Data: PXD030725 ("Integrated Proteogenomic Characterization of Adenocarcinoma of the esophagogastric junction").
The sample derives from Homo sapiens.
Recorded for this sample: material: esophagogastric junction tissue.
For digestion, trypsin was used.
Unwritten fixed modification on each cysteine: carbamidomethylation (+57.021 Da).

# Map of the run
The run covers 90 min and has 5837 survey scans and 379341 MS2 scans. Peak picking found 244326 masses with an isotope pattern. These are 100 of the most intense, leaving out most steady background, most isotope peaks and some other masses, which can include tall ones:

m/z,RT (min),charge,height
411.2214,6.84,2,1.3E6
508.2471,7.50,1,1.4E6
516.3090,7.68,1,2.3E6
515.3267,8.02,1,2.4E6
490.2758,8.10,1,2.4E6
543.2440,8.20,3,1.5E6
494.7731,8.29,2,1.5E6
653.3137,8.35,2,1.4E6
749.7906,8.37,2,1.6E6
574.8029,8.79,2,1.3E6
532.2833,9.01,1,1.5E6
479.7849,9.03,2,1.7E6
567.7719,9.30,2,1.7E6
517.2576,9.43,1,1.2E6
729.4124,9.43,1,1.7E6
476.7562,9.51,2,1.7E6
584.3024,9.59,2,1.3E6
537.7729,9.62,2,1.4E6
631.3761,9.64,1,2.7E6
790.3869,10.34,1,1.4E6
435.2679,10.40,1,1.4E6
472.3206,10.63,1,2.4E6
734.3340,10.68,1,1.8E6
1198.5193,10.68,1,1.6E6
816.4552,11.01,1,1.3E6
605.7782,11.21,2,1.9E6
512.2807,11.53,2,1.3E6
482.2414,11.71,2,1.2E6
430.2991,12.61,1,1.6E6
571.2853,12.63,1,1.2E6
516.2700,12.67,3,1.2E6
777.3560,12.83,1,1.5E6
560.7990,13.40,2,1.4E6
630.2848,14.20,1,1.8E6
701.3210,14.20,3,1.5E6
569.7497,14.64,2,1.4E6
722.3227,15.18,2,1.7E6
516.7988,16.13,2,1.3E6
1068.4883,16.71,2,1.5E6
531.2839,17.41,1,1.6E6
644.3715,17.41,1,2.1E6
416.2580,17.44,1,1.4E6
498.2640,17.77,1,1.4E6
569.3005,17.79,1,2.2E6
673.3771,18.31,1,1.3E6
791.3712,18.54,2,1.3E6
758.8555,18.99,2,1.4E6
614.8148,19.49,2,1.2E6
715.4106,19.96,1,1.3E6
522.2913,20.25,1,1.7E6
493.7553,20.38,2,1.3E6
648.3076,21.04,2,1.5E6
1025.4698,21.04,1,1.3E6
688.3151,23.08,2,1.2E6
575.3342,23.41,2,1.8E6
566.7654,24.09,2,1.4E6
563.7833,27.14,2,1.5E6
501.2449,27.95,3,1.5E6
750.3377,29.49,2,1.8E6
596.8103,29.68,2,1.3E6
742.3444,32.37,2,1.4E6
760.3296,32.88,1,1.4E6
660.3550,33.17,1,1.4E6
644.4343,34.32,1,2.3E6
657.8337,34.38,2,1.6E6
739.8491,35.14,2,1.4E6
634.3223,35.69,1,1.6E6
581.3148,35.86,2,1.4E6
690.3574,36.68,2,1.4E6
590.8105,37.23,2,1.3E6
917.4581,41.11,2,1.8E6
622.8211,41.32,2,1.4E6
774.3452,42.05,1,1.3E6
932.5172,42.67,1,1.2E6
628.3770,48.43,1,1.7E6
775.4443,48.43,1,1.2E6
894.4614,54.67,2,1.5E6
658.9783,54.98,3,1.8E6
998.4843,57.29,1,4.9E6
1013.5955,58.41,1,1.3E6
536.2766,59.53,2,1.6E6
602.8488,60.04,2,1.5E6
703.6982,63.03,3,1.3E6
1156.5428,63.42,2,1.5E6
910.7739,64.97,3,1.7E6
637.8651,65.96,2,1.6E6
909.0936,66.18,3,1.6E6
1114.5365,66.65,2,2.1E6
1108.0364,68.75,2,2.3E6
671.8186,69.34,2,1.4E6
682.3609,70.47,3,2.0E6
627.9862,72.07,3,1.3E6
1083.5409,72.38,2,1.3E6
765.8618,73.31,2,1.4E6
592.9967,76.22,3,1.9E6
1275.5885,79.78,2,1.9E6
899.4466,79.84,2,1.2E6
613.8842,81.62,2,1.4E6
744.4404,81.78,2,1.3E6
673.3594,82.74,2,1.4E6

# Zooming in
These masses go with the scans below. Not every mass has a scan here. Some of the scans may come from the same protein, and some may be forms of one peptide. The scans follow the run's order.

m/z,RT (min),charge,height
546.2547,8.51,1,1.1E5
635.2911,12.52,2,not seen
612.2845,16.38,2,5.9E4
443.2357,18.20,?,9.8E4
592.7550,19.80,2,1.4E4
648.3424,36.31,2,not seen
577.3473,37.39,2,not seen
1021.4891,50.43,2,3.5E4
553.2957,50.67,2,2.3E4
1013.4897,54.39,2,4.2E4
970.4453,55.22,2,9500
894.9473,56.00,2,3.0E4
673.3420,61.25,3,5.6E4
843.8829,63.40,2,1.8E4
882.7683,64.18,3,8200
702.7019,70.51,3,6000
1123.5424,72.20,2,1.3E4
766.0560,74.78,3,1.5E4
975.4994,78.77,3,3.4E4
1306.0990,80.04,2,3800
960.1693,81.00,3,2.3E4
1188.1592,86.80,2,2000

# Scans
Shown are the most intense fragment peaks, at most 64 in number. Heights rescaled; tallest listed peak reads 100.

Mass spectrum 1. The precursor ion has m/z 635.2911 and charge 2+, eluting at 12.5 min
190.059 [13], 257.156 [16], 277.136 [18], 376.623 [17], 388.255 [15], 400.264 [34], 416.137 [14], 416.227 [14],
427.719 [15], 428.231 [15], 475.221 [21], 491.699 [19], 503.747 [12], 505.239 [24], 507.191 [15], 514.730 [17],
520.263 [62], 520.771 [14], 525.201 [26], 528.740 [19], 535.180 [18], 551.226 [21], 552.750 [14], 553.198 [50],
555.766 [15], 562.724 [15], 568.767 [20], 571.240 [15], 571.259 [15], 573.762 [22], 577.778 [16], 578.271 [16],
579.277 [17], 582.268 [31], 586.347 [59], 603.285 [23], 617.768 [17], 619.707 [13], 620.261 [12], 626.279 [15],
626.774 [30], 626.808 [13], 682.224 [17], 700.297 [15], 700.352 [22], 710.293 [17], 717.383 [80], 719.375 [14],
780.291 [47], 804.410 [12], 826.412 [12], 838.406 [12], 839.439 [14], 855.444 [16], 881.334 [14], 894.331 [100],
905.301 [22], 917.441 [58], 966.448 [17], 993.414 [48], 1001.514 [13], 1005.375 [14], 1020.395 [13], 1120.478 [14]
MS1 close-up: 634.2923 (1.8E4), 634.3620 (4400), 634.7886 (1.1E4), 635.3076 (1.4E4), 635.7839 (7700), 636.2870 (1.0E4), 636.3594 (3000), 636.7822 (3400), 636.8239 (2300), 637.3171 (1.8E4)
Peaks accounted for: y(3) (400.264) | y(4) (586.347) | y(5) (717.383) | y(6)^2+ (427.719) | y(8)^2+ (520.263) | y(9)^2+ (577.778) | b(4) (416.137) | b(5) (553.198) | y(5)-17 (700.352) | y(9)-18^2+ (568.767) | b(5)-18 (535.180) | a(5) (525.201) | precursor-18^2+ (626.279) | precursor-17^2+ (626.774)
Leading candidate: DDGQHMWRPK - very strong, 99%

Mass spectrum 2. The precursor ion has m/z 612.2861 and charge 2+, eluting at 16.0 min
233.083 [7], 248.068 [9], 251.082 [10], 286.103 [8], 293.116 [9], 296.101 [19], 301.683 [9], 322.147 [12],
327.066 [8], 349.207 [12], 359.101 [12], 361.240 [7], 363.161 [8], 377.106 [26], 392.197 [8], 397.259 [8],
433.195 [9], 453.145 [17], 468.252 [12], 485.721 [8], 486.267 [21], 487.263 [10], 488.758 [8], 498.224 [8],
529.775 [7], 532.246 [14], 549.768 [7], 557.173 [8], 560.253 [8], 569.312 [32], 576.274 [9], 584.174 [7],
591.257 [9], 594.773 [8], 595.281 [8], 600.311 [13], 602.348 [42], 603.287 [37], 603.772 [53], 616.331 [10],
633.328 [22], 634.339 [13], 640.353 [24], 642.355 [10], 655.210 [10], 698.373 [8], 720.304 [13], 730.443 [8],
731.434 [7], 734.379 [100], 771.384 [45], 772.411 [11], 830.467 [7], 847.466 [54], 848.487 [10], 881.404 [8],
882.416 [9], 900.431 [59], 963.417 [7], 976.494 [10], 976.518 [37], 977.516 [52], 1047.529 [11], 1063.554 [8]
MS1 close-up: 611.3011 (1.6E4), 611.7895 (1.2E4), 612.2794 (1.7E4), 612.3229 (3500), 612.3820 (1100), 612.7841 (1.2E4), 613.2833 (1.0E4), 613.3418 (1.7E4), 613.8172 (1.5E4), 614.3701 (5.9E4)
Peaks accounted for: y(3) (349.207) | y(4) (486.267) | y(5) (633.328) | y(6) (734.379) | y(7) (847.466) | y(8) (976.518) | y(8)^2+ (488.758) | y(9) (1063.554) | b(2) (248.068) | b(3) (377.106) | y(4)-18 (468.252) | b(3)-18 (359.101) | b(6)-18 (720.304) | precursor-18^2+ (603.287) | precursor-17^2+ (603.772)
Leading candidate: CSEITFHTTK - very strong, 99%

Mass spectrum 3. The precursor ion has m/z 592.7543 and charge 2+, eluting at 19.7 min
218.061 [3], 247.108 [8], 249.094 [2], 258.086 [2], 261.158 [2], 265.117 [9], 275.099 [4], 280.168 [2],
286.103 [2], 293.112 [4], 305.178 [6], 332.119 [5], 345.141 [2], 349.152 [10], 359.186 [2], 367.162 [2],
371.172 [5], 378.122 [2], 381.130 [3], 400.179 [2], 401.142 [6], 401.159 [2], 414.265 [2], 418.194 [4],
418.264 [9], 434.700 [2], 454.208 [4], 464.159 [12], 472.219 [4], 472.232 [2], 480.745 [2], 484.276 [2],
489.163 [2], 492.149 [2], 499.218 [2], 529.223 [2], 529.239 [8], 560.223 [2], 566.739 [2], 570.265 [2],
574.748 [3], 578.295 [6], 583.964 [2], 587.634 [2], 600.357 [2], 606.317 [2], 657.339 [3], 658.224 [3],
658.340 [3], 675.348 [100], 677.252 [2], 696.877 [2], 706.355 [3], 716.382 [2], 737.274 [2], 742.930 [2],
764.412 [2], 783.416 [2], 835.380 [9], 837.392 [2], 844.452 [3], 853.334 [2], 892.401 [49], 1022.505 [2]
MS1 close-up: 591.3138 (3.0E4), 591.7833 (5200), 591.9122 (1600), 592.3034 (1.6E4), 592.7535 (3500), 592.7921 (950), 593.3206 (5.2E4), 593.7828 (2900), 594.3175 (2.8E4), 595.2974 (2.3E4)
Peaks accounted for: y(3) (305.178) | y(4) (418.264) | y(5) (578.295) | y(6) (675.348) | y(7) (835.380) | y(7)^2+ (418.194) | y(8) (892.401) | b(2) (293.112) | y(6)-18 (657.339) | b(2)-18 (275.099) | b(3)-18 (332.119) | b(4)-18 (492.149) | a(2) (265.117) | internal GC (218.061) | internal PCI (371.172) | internal PCIT (472.219) | internal PCITG (529.239)
Leading candidate: EYGCPCITGK - very strong, 99%

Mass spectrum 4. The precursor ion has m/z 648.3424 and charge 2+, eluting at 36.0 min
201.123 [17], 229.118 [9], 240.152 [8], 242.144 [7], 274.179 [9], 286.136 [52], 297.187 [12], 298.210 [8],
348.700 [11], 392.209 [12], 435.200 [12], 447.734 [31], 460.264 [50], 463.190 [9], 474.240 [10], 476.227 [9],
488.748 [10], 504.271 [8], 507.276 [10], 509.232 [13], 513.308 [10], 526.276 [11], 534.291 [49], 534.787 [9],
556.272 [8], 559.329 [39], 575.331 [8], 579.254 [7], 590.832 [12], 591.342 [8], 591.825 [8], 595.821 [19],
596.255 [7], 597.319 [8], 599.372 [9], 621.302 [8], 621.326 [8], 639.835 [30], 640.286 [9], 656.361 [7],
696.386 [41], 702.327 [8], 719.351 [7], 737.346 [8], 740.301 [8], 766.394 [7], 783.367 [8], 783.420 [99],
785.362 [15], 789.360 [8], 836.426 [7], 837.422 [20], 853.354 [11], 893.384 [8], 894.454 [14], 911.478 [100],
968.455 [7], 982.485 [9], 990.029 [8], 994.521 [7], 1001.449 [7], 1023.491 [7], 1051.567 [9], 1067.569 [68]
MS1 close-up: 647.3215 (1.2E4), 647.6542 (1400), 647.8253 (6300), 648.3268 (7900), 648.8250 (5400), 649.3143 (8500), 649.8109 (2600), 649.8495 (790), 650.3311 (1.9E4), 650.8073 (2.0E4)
Peaks accounted for: y(3) (460.264) | y(4) (559.329) | y(5) (696.386) | y(5)^2+ (348.700) | y(6) (783.420) | y(6)^2+ (392.209) | y(7) (911.478) | y(9) (1067.569) | y(9)^2+ (534.291) | y(10)^2+ (590.832) | b(2) (229.118) | b(3) (286.136) | b(7) (737.346) | b(8) (836.426) | y(6)-17 (766.394) | y(7)-17 (894.454) | y(7)-17^2+ (447.734) | b(7)-18 (719.351) | a(2) (201.123) | precursor-17^2+ (639.835)
Leading candidate: DIGVQSHVWVR - very strong, 99%

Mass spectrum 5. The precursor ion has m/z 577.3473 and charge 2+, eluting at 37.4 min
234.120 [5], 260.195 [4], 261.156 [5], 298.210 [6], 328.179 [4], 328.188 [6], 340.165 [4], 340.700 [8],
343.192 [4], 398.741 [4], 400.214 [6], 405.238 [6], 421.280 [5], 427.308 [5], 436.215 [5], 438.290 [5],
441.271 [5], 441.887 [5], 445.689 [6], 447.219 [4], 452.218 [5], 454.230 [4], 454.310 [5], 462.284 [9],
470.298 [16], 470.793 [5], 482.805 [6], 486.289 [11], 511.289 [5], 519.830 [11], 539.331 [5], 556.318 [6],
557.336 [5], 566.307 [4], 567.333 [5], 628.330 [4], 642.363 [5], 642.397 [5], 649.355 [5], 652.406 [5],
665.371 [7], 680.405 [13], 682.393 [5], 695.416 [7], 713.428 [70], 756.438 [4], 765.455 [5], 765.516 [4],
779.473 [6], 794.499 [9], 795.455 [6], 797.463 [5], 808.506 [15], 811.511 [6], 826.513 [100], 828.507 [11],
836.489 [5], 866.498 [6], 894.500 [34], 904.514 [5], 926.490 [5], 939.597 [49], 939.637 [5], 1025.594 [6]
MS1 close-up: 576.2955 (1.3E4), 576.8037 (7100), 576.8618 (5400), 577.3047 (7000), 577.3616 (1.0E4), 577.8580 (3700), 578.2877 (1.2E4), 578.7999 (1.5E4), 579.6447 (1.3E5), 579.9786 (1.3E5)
Peaks accounted for: y(2) (260.195) | y(4) (486.289) | y(5) (642.397) | y(6) (713.428) | y(7) (826.513) | y(8) (939.597) | y(8)^2+ (470.298) | y(9)^2+ (519.830) | b(3) (328.188) | b(4) (441.271) | b(7) (765.455) | b(8) (894.500) | y(6)-18 (695.416) | y(7)-18 (808.506) | internal LLA (298.210) | internal LLAR (454.310)
Leading candidate: DVLLARPELK - very strong, 99%

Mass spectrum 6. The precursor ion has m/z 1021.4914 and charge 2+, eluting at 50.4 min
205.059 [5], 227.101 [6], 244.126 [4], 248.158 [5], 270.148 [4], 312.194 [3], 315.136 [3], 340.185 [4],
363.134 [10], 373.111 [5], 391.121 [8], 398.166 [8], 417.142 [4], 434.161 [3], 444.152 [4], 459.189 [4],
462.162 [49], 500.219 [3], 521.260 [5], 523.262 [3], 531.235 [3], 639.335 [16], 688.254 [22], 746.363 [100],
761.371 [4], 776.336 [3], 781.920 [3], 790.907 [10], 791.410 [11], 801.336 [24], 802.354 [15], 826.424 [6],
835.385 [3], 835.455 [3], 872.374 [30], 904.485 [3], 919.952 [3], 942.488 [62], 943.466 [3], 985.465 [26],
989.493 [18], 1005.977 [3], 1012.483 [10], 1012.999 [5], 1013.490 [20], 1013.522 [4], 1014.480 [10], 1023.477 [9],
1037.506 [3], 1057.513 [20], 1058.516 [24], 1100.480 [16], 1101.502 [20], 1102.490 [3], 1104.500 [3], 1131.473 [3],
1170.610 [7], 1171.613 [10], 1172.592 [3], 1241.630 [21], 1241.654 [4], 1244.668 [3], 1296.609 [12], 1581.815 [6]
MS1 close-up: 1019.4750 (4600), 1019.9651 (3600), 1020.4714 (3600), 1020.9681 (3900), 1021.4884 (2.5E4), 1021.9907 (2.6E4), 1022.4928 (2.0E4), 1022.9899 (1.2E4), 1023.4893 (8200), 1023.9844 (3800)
Peaks accounted for: y(2) (248.158) | y(5) (521.260) | y(7) (746.363) | y(9) (942.488) | y(10) (1057.513) | y(11) (1170.610) | y(12) (1241.630) | y(15)^2+ (790.907) | y(16)^2+ (826.424) | b(2) (205.059) | b(4) (391.121) | b(5) (462.162) | b(7) (688.254) | b(8) (801.336) | b(9) (872.374) | b(10) (985.465) | b(11) (1100.480) | b(13) (1296.609) | b(4)-18 (373.111) | b(5)-64 (398.166) | b(5)-18 (444.152) | precursor-18^2+ (1012.483) | internal PE (227.101) | internal PEL (340.185) | internal PELALD (639.335) | y(15)^2+ isotope (791.410) | y(10) isotope (1058.516)
Leading candidate: M(ox)GGEAPELALDPVPQDASTK - very strong, 99%

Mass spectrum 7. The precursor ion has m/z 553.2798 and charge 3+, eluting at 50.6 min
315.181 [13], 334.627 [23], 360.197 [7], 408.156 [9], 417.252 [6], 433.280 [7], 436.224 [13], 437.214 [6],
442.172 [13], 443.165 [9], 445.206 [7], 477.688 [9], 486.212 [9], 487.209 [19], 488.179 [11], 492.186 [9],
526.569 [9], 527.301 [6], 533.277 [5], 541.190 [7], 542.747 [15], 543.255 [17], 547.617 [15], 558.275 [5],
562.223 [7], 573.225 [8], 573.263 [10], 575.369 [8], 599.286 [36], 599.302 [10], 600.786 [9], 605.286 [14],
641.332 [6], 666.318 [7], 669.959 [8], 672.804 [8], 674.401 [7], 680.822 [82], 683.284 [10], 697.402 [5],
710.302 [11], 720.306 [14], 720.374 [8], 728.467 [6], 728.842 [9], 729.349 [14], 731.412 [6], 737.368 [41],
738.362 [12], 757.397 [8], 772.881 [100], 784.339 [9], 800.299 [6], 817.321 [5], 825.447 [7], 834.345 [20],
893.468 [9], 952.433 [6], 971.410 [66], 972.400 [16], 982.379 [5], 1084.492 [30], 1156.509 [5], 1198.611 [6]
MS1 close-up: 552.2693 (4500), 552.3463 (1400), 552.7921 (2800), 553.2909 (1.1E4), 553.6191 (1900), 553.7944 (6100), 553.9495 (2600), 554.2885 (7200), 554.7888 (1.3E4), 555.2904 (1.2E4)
Peaks accounted for: y(3) (360.197) | y(5) (605.286) | y(6) (720.306) | y(7) (834.345) | y(8) (971.410) | y(8)^2+ (486.212) | y(9) (1084.492) | y(9)^2+ (542.747) | y(10)^2+ (599.286) | y(11)^2+ (680.822) | y(12)^2+ (737.368) | y(13)^2+ (772.881) | y(7)-17 (817.321) | y(8)-17^2+ (477.688) | y(12)-17^2+ (728.842) | precursor-17^3+ (547.617) | y(12)-17^2+ isotope (729.349)
Leading candidate: LALYLLHNDMNNAR - very strong, 99%

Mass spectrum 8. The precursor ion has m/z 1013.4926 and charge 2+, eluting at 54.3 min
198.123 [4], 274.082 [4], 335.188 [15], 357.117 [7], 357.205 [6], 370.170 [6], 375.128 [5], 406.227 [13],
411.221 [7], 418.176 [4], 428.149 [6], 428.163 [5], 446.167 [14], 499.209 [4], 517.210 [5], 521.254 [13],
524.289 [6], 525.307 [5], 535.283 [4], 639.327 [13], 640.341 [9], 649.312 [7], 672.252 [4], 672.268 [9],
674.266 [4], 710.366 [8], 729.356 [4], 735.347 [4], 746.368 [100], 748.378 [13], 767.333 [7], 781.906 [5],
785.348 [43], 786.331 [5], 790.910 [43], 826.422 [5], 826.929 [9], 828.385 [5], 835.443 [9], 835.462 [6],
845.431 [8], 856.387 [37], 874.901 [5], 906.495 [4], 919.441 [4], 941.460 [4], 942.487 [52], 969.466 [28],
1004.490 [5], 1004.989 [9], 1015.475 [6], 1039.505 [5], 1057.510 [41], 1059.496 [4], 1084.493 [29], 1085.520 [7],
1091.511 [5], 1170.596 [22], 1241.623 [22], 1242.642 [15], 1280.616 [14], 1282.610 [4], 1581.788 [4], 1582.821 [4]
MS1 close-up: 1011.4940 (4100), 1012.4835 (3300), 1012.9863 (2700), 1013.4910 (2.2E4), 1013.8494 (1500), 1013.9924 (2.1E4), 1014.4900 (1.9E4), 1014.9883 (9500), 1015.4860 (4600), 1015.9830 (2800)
Relative to scan 6, the neutral mass is about 16.00 Da lighter. The peaks in common include that scan's y(5), y(7), y(9), y(10), y(11), y(12), y(15)^2+ and y(16)^2+. Shifted by that mass: scan 6's b(4) to 375.128, b(5) to 446.167, b(7) to 672.268, b(8) to 785.348, b(9) to 856.387.
Peaks accounted for: y(3) (335.188) | y(4) (406.227) | y(5) (521.254) | y(6) (649.312) | y(7) (746.368) | y(8) (845.431) | y(9) (942.487) | y(10) (1057.510) | y(11) (1170.596) | y(12) (1241.623) | y(15)^2+ (790.910) | y(16)^2+ (826.422) | b(4) (375.128) | b(5) (446.167) | b(7) (672.268) | b(8) (785.348) | b(9) (856.387) | b(10) (969.466) | b(11) (1084.493) | b(13) (1280.616) | y(10)-18 (1039.505) | y(15)-18^2+ (781.906) | b(4)-18 (357.117) | b(5)-18 (428.163) | b(8)-18 (767.333) | a(5) (418.176) | a(9) (828.385) | precursor-18^2+ (1004.490) | precursor-17^2+ (1004.989) | internal APEL (411.221) | internal PQDAS (499.209) | y(16)^2+ isotope (826.929)
Leading candidate: MGGEAPELALDPVPQDASTK - very strong, 99%

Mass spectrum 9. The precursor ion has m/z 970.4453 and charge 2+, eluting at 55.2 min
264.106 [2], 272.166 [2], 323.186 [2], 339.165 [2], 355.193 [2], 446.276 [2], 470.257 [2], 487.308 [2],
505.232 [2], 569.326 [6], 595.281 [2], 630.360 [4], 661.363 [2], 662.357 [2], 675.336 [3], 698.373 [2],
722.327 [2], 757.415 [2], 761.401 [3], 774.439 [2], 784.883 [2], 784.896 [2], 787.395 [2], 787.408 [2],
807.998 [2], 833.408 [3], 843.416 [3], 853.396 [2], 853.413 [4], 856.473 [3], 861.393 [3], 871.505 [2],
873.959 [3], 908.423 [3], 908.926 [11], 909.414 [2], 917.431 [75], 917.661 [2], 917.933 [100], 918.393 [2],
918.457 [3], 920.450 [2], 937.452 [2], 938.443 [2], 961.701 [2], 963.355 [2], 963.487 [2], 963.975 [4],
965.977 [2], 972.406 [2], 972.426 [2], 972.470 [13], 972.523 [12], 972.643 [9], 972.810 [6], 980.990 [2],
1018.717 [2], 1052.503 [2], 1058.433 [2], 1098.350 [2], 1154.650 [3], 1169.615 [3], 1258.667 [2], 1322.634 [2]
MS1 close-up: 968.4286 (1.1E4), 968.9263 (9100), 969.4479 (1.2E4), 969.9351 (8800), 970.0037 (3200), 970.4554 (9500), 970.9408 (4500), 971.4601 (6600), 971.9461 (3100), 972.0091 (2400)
Peaks accounted for: -
Leading candidate: no peptide assigned

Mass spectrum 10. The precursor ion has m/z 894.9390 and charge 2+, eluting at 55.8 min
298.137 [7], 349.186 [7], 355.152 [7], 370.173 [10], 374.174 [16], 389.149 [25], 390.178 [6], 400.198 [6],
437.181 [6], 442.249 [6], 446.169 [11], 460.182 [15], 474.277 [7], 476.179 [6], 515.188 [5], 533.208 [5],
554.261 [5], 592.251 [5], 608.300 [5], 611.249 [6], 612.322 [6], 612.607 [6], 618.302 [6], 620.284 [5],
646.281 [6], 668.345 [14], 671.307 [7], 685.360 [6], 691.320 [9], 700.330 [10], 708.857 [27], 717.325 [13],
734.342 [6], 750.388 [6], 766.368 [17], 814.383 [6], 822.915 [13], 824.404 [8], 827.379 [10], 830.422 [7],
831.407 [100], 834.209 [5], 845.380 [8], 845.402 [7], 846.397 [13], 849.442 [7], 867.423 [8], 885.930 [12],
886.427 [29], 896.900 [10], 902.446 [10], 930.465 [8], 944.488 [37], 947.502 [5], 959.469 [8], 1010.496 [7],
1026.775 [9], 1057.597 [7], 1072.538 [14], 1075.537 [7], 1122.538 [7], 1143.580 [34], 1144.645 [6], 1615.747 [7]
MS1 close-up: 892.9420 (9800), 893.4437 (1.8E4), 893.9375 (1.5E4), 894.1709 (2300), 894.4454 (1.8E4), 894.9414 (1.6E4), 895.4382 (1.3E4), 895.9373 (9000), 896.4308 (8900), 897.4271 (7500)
Peaks accounted for: y(6) (668.345) | y(7) (831.407) | y(8) (944.488) | y(9) (1072.538) | y(10) (1143.580) | y(12)^2+ (708.857) | y(13)^2+ (766.368) | y(14)^2+ (822.915) | b(5) (533.208) | b(6) (646.281) | b(7) (717.325) | b(8) (845.380) | y(7)-17 (814.383) | y(12)-17^2+ (700.330) | b(5)-18 (515.188) | b(8)-18 (827.379) | precursor-18^2+ (885.930) | precursor-17^2+ (886.427) | internal LDC (389.149) | internal DCLA (460.182) | internal SLDC (476.179)
Leading candidate: GSLDCLAQIYGHEGLR - very strong, 99%

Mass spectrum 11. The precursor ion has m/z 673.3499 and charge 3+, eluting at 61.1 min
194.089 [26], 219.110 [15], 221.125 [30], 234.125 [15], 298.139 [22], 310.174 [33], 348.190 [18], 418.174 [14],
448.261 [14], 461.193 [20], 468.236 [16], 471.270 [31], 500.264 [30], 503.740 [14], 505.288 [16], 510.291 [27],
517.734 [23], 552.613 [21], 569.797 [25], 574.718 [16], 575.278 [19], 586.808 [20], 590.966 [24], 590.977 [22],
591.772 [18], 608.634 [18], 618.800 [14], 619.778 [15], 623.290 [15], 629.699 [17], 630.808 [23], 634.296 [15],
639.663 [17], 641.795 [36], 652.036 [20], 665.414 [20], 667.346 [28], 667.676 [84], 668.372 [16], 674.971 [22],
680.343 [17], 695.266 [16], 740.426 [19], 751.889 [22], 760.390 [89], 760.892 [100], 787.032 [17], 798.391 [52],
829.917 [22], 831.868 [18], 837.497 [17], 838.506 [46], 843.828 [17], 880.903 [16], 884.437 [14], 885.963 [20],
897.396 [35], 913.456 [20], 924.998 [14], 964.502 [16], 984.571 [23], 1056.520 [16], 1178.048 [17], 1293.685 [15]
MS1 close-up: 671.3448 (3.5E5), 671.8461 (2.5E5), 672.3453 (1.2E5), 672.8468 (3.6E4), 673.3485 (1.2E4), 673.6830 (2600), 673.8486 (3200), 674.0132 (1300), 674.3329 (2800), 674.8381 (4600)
Peaks accounted for: y(2) (310.174) | y(4) (510.291) | y(7) (837.497) | y(8) (984.571) | y(11) (1293.685) | y(13)^2+ (760.390) | y(16)^3+ (639.663) | b(8) (897.396) | b(9)^2+ (517.734) | b(11)^2+ (641.795) | b(14)^2+ (798.391) | y(13)-17^2+ (751.889) | a(2) (221.125) | precursor-18^3+ (667.346) | precursor-17^3+ (667.676) | y(13)^2+ isotope (760.892)
Leading candidate: TFLHPEGDHFTLISIYK - very strong, 99%

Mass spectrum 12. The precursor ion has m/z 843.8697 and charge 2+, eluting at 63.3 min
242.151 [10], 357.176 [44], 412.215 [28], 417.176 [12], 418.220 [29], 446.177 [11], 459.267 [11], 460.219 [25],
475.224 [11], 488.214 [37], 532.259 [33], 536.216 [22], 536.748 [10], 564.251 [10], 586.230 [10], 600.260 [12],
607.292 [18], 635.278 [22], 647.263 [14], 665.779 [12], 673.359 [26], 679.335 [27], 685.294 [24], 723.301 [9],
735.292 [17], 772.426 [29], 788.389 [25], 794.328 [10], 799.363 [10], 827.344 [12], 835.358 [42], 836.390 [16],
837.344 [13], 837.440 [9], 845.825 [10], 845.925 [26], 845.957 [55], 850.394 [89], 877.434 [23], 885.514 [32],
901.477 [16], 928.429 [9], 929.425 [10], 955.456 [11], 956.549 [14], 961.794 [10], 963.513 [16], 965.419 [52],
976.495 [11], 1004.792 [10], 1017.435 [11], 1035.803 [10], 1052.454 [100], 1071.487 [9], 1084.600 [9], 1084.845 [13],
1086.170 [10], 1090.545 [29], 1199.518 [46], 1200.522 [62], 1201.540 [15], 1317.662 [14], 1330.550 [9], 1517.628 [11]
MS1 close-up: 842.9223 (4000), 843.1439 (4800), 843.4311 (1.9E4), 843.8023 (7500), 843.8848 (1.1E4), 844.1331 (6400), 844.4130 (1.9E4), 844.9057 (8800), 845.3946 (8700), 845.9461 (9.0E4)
Peaks accounted for: y(3) (418.220) | y(4) (532.259) | y(5) (679.335) | y(7) (850.394) | y(8) (965.419) | y(9) (1052.454) | y(10) (1199.518) | y(10)^2+ (600.260) | y(11) (1330.550) | y(11)^2+ (665.779) | y(12)^2+ (723.301) | y(14)^2+ (794.328) | b(3) (242.151) | b(4) (357.176) | b(5) (488.214) | b(6) (635.278) | b(8) (837.344) | a(5) (460.219) | a(6) (607.292) | precursor-17^2+ (835.358) | y(10) isotope (1200.522)
Leading candidate: VAADMFSDGNFNWGR - very strong, 99%

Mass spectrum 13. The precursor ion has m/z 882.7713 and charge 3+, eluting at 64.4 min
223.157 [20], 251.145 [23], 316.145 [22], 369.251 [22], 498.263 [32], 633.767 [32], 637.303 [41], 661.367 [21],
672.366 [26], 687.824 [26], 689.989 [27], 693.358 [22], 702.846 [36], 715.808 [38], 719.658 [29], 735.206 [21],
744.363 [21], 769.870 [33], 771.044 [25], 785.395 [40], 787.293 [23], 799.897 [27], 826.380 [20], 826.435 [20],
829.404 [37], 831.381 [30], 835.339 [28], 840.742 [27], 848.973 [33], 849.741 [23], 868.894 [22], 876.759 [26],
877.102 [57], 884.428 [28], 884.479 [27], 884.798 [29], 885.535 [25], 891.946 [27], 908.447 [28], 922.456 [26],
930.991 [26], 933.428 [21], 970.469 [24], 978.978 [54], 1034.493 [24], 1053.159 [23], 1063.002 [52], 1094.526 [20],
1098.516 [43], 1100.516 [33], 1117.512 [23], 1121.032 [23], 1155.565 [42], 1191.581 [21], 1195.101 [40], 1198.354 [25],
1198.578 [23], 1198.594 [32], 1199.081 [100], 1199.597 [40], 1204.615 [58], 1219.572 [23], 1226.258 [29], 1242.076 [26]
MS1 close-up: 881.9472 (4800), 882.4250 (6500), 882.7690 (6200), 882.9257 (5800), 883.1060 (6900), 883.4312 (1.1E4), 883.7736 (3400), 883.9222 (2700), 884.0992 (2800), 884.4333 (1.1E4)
Peaks accounted for: y(15)^2+ (868.894) | y(18)^2+ (1063.002) | y(19)^2+ (1098.516) | y(21)^2+ (1198.578) | b(18)-17^2+ (1034.493) | b(21)-17^2+ (1191.581) | b(22)-17^2+ (1242.076) | a(2) (223.157) | precursor-18^3+ (876.759) | precursor-17^3+ (877.102)
Leading candidate: HLSLALFQSFETGHCLNETNVTK - weak, 60%; or another sequence or form - weak, 40%

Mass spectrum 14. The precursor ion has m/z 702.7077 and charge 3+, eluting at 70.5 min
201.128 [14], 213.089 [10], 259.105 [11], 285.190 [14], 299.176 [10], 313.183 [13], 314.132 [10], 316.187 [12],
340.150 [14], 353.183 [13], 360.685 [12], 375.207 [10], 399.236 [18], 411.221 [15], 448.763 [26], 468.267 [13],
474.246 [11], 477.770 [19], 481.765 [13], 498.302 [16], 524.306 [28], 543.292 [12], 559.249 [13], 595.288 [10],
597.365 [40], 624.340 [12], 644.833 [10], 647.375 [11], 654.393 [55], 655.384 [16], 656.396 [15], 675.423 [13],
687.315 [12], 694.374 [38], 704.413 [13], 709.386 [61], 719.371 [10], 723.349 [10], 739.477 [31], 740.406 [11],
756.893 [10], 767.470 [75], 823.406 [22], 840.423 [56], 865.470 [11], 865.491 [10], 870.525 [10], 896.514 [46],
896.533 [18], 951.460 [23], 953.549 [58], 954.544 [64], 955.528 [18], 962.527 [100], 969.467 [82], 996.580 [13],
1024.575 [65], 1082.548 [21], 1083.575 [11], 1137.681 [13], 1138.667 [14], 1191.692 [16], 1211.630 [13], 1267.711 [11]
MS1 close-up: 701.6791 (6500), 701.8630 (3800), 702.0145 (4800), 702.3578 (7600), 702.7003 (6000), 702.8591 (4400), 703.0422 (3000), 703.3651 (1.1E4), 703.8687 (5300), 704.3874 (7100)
Peaks accounted for: y(3) (411.221) | y(4) (524.306) | y(6) (709.386) | y(7) (840.423) | y(8) (969.467) | y(9) (1082.548) | b(3) (399.236) | b(4) (498.302) | b(5) (597.365) | b(6) (654.393) | b(7) (767.470) | b(8) (896.514) | b(8)^2+ (448.763) | b(9) (953.549) | b(10) (1024.575) | y(7)-17 (823.406) | y(8)-18 (951.460) | b(9)-18^2+ (468.267) | b(14)-17^2+ (719.371) | a(7) (739.477) | a(10) (996.580) | b(9) isotope (954.544)
Leading candidate: RLEVVGLEGAIEMGQIYTK - very strong, 99%

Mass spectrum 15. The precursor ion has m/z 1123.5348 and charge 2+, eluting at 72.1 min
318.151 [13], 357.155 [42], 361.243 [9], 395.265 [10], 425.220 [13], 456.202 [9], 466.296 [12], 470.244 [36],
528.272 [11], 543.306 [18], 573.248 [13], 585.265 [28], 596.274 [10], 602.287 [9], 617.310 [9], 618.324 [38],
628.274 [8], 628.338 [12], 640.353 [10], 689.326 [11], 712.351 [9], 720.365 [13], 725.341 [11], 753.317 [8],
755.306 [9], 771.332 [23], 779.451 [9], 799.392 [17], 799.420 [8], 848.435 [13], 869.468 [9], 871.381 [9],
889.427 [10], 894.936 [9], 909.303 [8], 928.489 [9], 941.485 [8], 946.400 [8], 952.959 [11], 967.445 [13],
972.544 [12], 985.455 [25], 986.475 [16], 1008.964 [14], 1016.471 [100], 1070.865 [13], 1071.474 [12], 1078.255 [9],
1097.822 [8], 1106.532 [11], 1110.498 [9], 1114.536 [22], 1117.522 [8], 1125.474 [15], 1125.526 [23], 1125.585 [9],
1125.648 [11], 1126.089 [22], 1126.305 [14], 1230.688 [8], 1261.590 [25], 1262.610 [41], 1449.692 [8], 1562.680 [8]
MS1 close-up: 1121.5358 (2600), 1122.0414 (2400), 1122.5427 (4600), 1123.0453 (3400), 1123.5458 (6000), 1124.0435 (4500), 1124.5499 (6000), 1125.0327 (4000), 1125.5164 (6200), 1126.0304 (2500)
Peaks accounted for: y(3) (361.243) | y(5) (618.324) | y(10) (1261.590) | y(13) (1562.680) | y(17)^2+ (1016.471) | b(7) (799.392) | b(9) (985.455) | b(4)-18 (425.220) | b(9)-18 (967.445) | precursor-18^2+ (1114.536) | internal PMQ (357.155) | internal PMQID (585.265)
Leading candidate: TLPMQIDGEPWMQTPCTIK - strong, 90%

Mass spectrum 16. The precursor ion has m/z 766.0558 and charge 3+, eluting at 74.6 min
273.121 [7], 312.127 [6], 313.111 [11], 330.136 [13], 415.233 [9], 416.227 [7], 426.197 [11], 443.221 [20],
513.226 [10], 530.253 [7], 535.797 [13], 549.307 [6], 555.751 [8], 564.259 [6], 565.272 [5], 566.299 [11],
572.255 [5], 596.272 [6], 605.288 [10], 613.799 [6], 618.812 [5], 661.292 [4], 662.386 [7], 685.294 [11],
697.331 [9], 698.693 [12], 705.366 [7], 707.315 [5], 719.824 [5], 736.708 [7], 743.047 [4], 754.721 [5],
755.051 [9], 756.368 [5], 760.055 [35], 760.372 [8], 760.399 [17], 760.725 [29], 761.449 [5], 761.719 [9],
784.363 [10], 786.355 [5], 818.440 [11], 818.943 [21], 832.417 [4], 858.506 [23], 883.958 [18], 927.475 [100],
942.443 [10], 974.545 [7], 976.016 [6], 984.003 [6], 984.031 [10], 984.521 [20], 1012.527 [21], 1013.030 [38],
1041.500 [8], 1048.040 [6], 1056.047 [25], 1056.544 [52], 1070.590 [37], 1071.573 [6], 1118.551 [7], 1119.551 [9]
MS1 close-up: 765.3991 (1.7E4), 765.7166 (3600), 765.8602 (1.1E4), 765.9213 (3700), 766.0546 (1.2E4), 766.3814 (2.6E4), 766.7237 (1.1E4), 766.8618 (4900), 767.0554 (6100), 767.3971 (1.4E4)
Peaks accounted for: y(5) (549.307) | y(6) (662.386) | y(7) (761.449) | y(8) (858.506) | y(10) (1070.590) | y(10)^2+ (535.797) | y(15)^2+ (818.440) | y(16)^2+ (883.958) | y(17)^2+ (927.475) | y(18)^2+ (984.031) | y(19)^2+ (1012.527) | y(20)^2+ (1056.047) | b(3) (273.121) | b(4) (330.136) | b(5) (443.221) | b(6) (530.253) | b(7) (661.292) | b(11)^2+ (564.259) | b(12)^2+ (613.799) | b(14)^2+ (719.824) | b(4)-18 (312.127) | b(4)-17 (313.111) | b(5)-17 (426.197) | b(6)-17 (513.226) | b(11)-17^2+ (555.751) | b(12)-17^2+ (605.288) | precursor-18^3+ (760.055) | precursor-17^3+ (760.372) | y(15)^2+ isotope (818.943) | y(19)^2+ isotope (1013.030) | y(20)^2+ isotope (1056.544)
Leading candidate: ANSGLSMESIHVPDPVISIAMK - very strong, 99%

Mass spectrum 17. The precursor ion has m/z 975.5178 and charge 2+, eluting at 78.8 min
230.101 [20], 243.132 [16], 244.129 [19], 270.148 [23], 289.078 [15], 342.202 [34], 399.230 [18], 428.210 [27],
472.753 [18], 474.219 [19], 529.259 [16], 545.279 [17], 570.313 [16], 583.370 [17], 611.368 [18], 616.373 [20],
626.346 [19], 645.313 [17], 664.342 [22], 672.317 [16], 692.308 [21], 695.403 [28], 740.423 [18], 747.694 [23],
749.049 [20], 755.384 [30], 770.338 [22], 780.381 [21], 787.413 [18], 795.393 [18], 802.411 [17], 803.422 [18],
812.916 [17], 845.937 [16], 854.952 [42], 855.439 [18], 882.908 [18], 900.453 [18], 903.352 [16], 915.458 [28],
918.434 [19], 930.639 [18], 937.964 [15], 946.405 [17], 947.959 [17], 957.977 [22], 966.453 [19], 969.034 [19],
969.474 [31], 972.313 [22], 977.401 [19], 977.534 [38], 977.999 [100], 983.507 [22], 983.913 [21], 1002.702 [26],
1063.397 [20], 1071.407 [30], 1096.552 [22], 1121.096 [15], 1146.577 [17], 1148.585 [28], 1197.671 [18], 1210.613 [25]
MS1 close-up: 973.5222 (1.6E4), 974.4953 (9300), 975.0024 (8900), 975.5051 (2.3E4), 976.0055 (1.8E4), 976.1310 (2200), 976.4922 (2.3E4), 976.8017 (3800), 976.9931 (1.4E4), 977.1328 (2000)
Peaks accounted for: y(8) (969.474) | y(11) (1210.613) | y(14)^2+ (755.384) | b(2) (243.132) | b(3) (342.202) | b(6) (611.368) | b(7) (740.423) | y(16)-17^2+ (845.937)
Leading candidate: LEVVGLEGAIEMGQIYTK - strong, 90%

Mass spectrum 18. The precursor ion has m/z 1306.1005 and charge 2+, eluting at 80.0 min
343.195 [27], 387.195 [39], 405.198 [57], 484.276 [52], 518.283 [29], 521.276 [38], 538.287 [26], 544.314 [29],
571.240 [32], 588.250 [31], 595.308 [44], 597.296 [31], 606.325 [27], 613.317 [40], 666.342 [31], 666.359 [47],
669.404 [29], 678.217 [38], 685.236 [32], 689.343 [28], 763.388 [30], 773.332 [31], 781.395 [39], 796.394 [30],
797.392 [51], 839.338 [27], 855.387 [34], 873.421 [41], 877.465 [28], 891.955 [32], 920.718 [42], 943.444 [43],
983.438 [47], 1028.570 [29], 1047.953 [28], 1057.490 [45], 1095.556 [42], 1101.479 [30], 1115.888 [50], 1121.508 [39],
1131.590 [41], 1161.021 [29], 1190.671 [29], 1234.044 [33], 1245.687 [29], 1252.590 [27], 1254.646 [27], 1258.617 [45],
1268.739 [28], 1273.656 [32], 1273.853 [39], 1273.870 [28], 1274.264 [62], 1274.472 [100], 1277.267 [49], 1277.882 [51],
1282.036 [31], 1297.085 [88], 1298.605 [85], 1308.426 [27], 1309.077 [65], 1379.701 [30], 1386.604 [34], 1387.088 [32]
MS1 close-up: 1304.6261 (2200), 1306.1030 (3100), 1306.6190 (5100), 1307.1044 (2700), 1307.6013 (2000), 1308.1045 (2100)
Peaks accounted for: y(3) (405.198) | y(4) (518.283) | y(6) (796.394) | y(9) (1095.556) | b(4) (484.276) | b(5) (613.317) | b(8) (943.444) | b(9) (1057.490) | b(5)-18 (595.308) | b(7)-17 (855.387) | a(3) (343.195) | precursor-18^2+ (1297.085)
Leading candidate: QELIECVANSDEQLGEMFLEEK - strong, 90%

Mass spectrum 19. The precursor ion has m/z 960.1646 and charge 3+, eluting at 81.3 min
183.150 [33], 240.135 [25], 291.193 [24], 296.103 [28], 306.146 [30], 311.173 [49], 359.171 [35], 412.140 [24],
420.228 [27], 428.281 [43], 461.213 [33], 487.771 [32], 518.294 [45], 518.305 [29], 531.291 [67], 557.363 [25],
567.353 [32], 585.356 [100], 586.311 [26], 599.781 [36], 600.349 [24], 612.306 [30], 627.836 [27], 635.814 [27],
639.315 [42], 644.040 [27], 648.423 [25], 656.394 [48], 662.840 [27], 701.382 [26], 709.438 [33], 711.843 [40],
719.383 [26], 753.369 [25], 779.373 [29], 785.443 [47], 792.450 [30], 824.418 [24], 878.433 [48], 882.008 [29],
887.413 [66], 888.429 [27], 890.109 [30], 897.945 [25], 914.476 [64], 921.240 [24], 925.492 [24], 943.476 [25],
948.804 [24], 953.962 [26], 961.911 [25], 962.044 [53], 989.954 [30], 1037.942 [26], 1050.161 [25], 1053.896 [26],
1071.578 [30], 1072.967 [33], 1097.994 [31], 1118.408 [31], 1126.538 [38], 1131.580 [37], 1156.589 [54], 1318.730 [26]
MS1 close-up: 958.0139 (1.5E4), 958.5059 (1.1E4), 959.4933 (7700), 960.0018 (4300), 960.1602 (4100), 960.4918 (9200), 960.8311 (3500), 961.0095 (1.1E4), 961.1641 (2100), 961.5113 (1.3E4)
Peaks accounted for: y(4) (428.281) | y(6) (656.394) | y(7) (785.443) | y(8) (914.476) | b(7) (612.306) | b(13) (1156.589) | y(12)-17^2+ (662.840) | b(9)-18 (824.418)
Leading candidate: GLVPMGGVMSGAVPAAAAQEAVEEDIPIAK - weak, 60%; or another sequence or form - weak, 40%

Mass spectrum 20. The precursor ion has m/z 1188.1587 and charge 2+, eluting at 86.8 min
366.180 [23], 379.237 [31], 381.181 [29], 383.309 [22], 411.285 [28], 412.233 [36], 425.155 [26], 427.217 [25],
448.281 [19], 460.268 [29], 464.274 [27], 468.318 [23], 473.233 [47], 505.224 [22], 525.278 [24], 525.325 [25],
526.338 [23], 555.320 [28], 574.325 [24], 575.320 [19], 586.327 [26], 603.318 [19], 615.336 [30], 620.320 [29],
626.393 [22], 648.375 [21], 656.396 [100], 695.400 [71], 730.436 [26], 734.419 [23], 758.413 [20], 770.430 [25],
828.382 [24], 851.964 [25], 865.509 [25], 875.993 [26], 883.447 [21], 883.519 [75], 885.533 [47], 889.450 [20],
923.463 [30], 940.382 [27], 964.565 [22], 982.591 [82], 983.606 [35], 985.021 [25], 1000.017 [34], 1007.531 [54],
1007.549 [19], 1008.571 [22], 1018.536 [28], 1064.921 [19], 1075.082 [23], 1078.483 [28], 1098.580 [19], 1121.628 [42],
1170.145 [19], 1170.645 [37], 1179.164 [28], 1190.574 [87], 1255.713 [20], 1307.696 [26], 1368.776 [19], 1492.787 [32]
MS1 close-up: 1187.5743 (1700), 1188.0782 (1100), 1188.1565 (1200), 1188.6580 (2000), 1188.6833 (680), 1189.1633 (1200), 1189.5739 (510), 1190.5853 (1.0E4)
Peaks accounted for: y(4) (460.268) | y(6) (656.396) | y(9) (1007.549) | y(13) (1492.787) | y(20)^2+ (1018.536) | y(21)^2+ (1075.082) | b(5) (468.318) | b(7) (626.393) | b(9) (770.430) | b(10) (883.519) | b(11) (982.591) | b(13) (1255.713) | b(14) (1368.776) | b(8)-18 (695.400) | b(10)-18 (865.509) | b(11)-18 (964.565) | precursor-18^2+ (1179.164)
Leading candidate: LLLAGGTSGIVSWLSTYPVDVVK - very strong, 99%

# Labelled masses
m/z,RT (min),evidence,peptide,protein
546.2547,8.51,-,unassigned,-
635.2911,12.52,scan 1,DDGQHMWRPK,DGKA
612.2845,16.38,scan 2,CSEITFHTTK,DGKA
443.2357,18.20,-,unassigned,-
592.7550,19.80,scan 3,EYGCPCITGK,GFM1
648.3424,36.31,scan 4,DIGVQSHVWVR,DGKA
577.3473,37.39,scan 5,DVLLARPELK,DHX32
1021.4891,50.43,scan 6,M(ox)GGEAPELALDPVPQDASTK,BAX
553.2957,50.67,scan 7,LALYLLHNDMNNAR,COPS8
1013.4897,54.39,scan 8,MGGEAPELALDPVPQDASTK,BAX
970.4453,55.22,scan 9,unassigned,-
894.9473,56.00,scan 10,GSLDCLAQIYGHEGLR,SLC25A29
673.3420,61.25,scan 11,TFLHPEGDHFTLISIYK,DHX32
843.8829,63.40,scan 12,VAADMFSDGNFNWGR,BAX
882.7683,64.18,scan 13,HLSLALFQSFETGHCLNETNVTK (uncertain),"DGKA, if the peptide is right"
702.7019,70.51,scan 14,RLEVVGLEGAIEMGQIYTK,DGKA
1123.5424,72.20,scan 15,TLPMQIDGEPWMQTPCTIK,DGKA
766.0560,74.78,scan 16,ANSGLSMESIHVPDPVISIAMK,GFM1
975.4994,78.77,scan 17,LEVVGLEGAIEMGQIYTK,DGKA
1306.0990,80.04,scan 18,QELIECVANSDEQLGEMFLEEK,GFM1
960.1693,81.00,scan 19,GLVPMGGVMSGAVPAAAAQEAVEEDIPIAK (uncertain),"MRPL12, if the peptide is right"
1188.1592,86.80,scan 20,LLLAGGTSGIVSWLSTYPVDVVK,SLC25A29

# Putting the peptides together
- Scans 1, 2, 4, 14, 15 and 17: 6 peptides of Diacylglycerol kinase alpha (DGKA, P23743). These scans cover residues 202-211, 264-274, 653-671 and 682-710 of its 735 residues. Scan 13 may belong here too.
- Scans 3, 16 and 18: 3 peptides of Elongation factor G, mitochondrial (GFM1, Q96RP9). These scans cover residues 251-272, 435-456 and 511-520 of its 751 residues.
- Scans 5 and 11: 2 peptides of Putative pre-mRNA-splicing factor ATP-dependent RNA helicase DHX32 (DHX32, Q7L7V1). These scans cover residues 203-212 and 536-552 of its 743 residues.
- Scans 6, 8 and 12: 2 peptides of Apoptosis regulator BAX (BAX, Q07812). These scans cover residues 38-57 and 95-109 of its 192 residues.
- Scans 10 and 20: 2 peptides of Mitochondrial basic amino acids transporter (SLC25A29, Q8N8R3). These scans cover residues 133-148 and 192-214 of its 303 residues.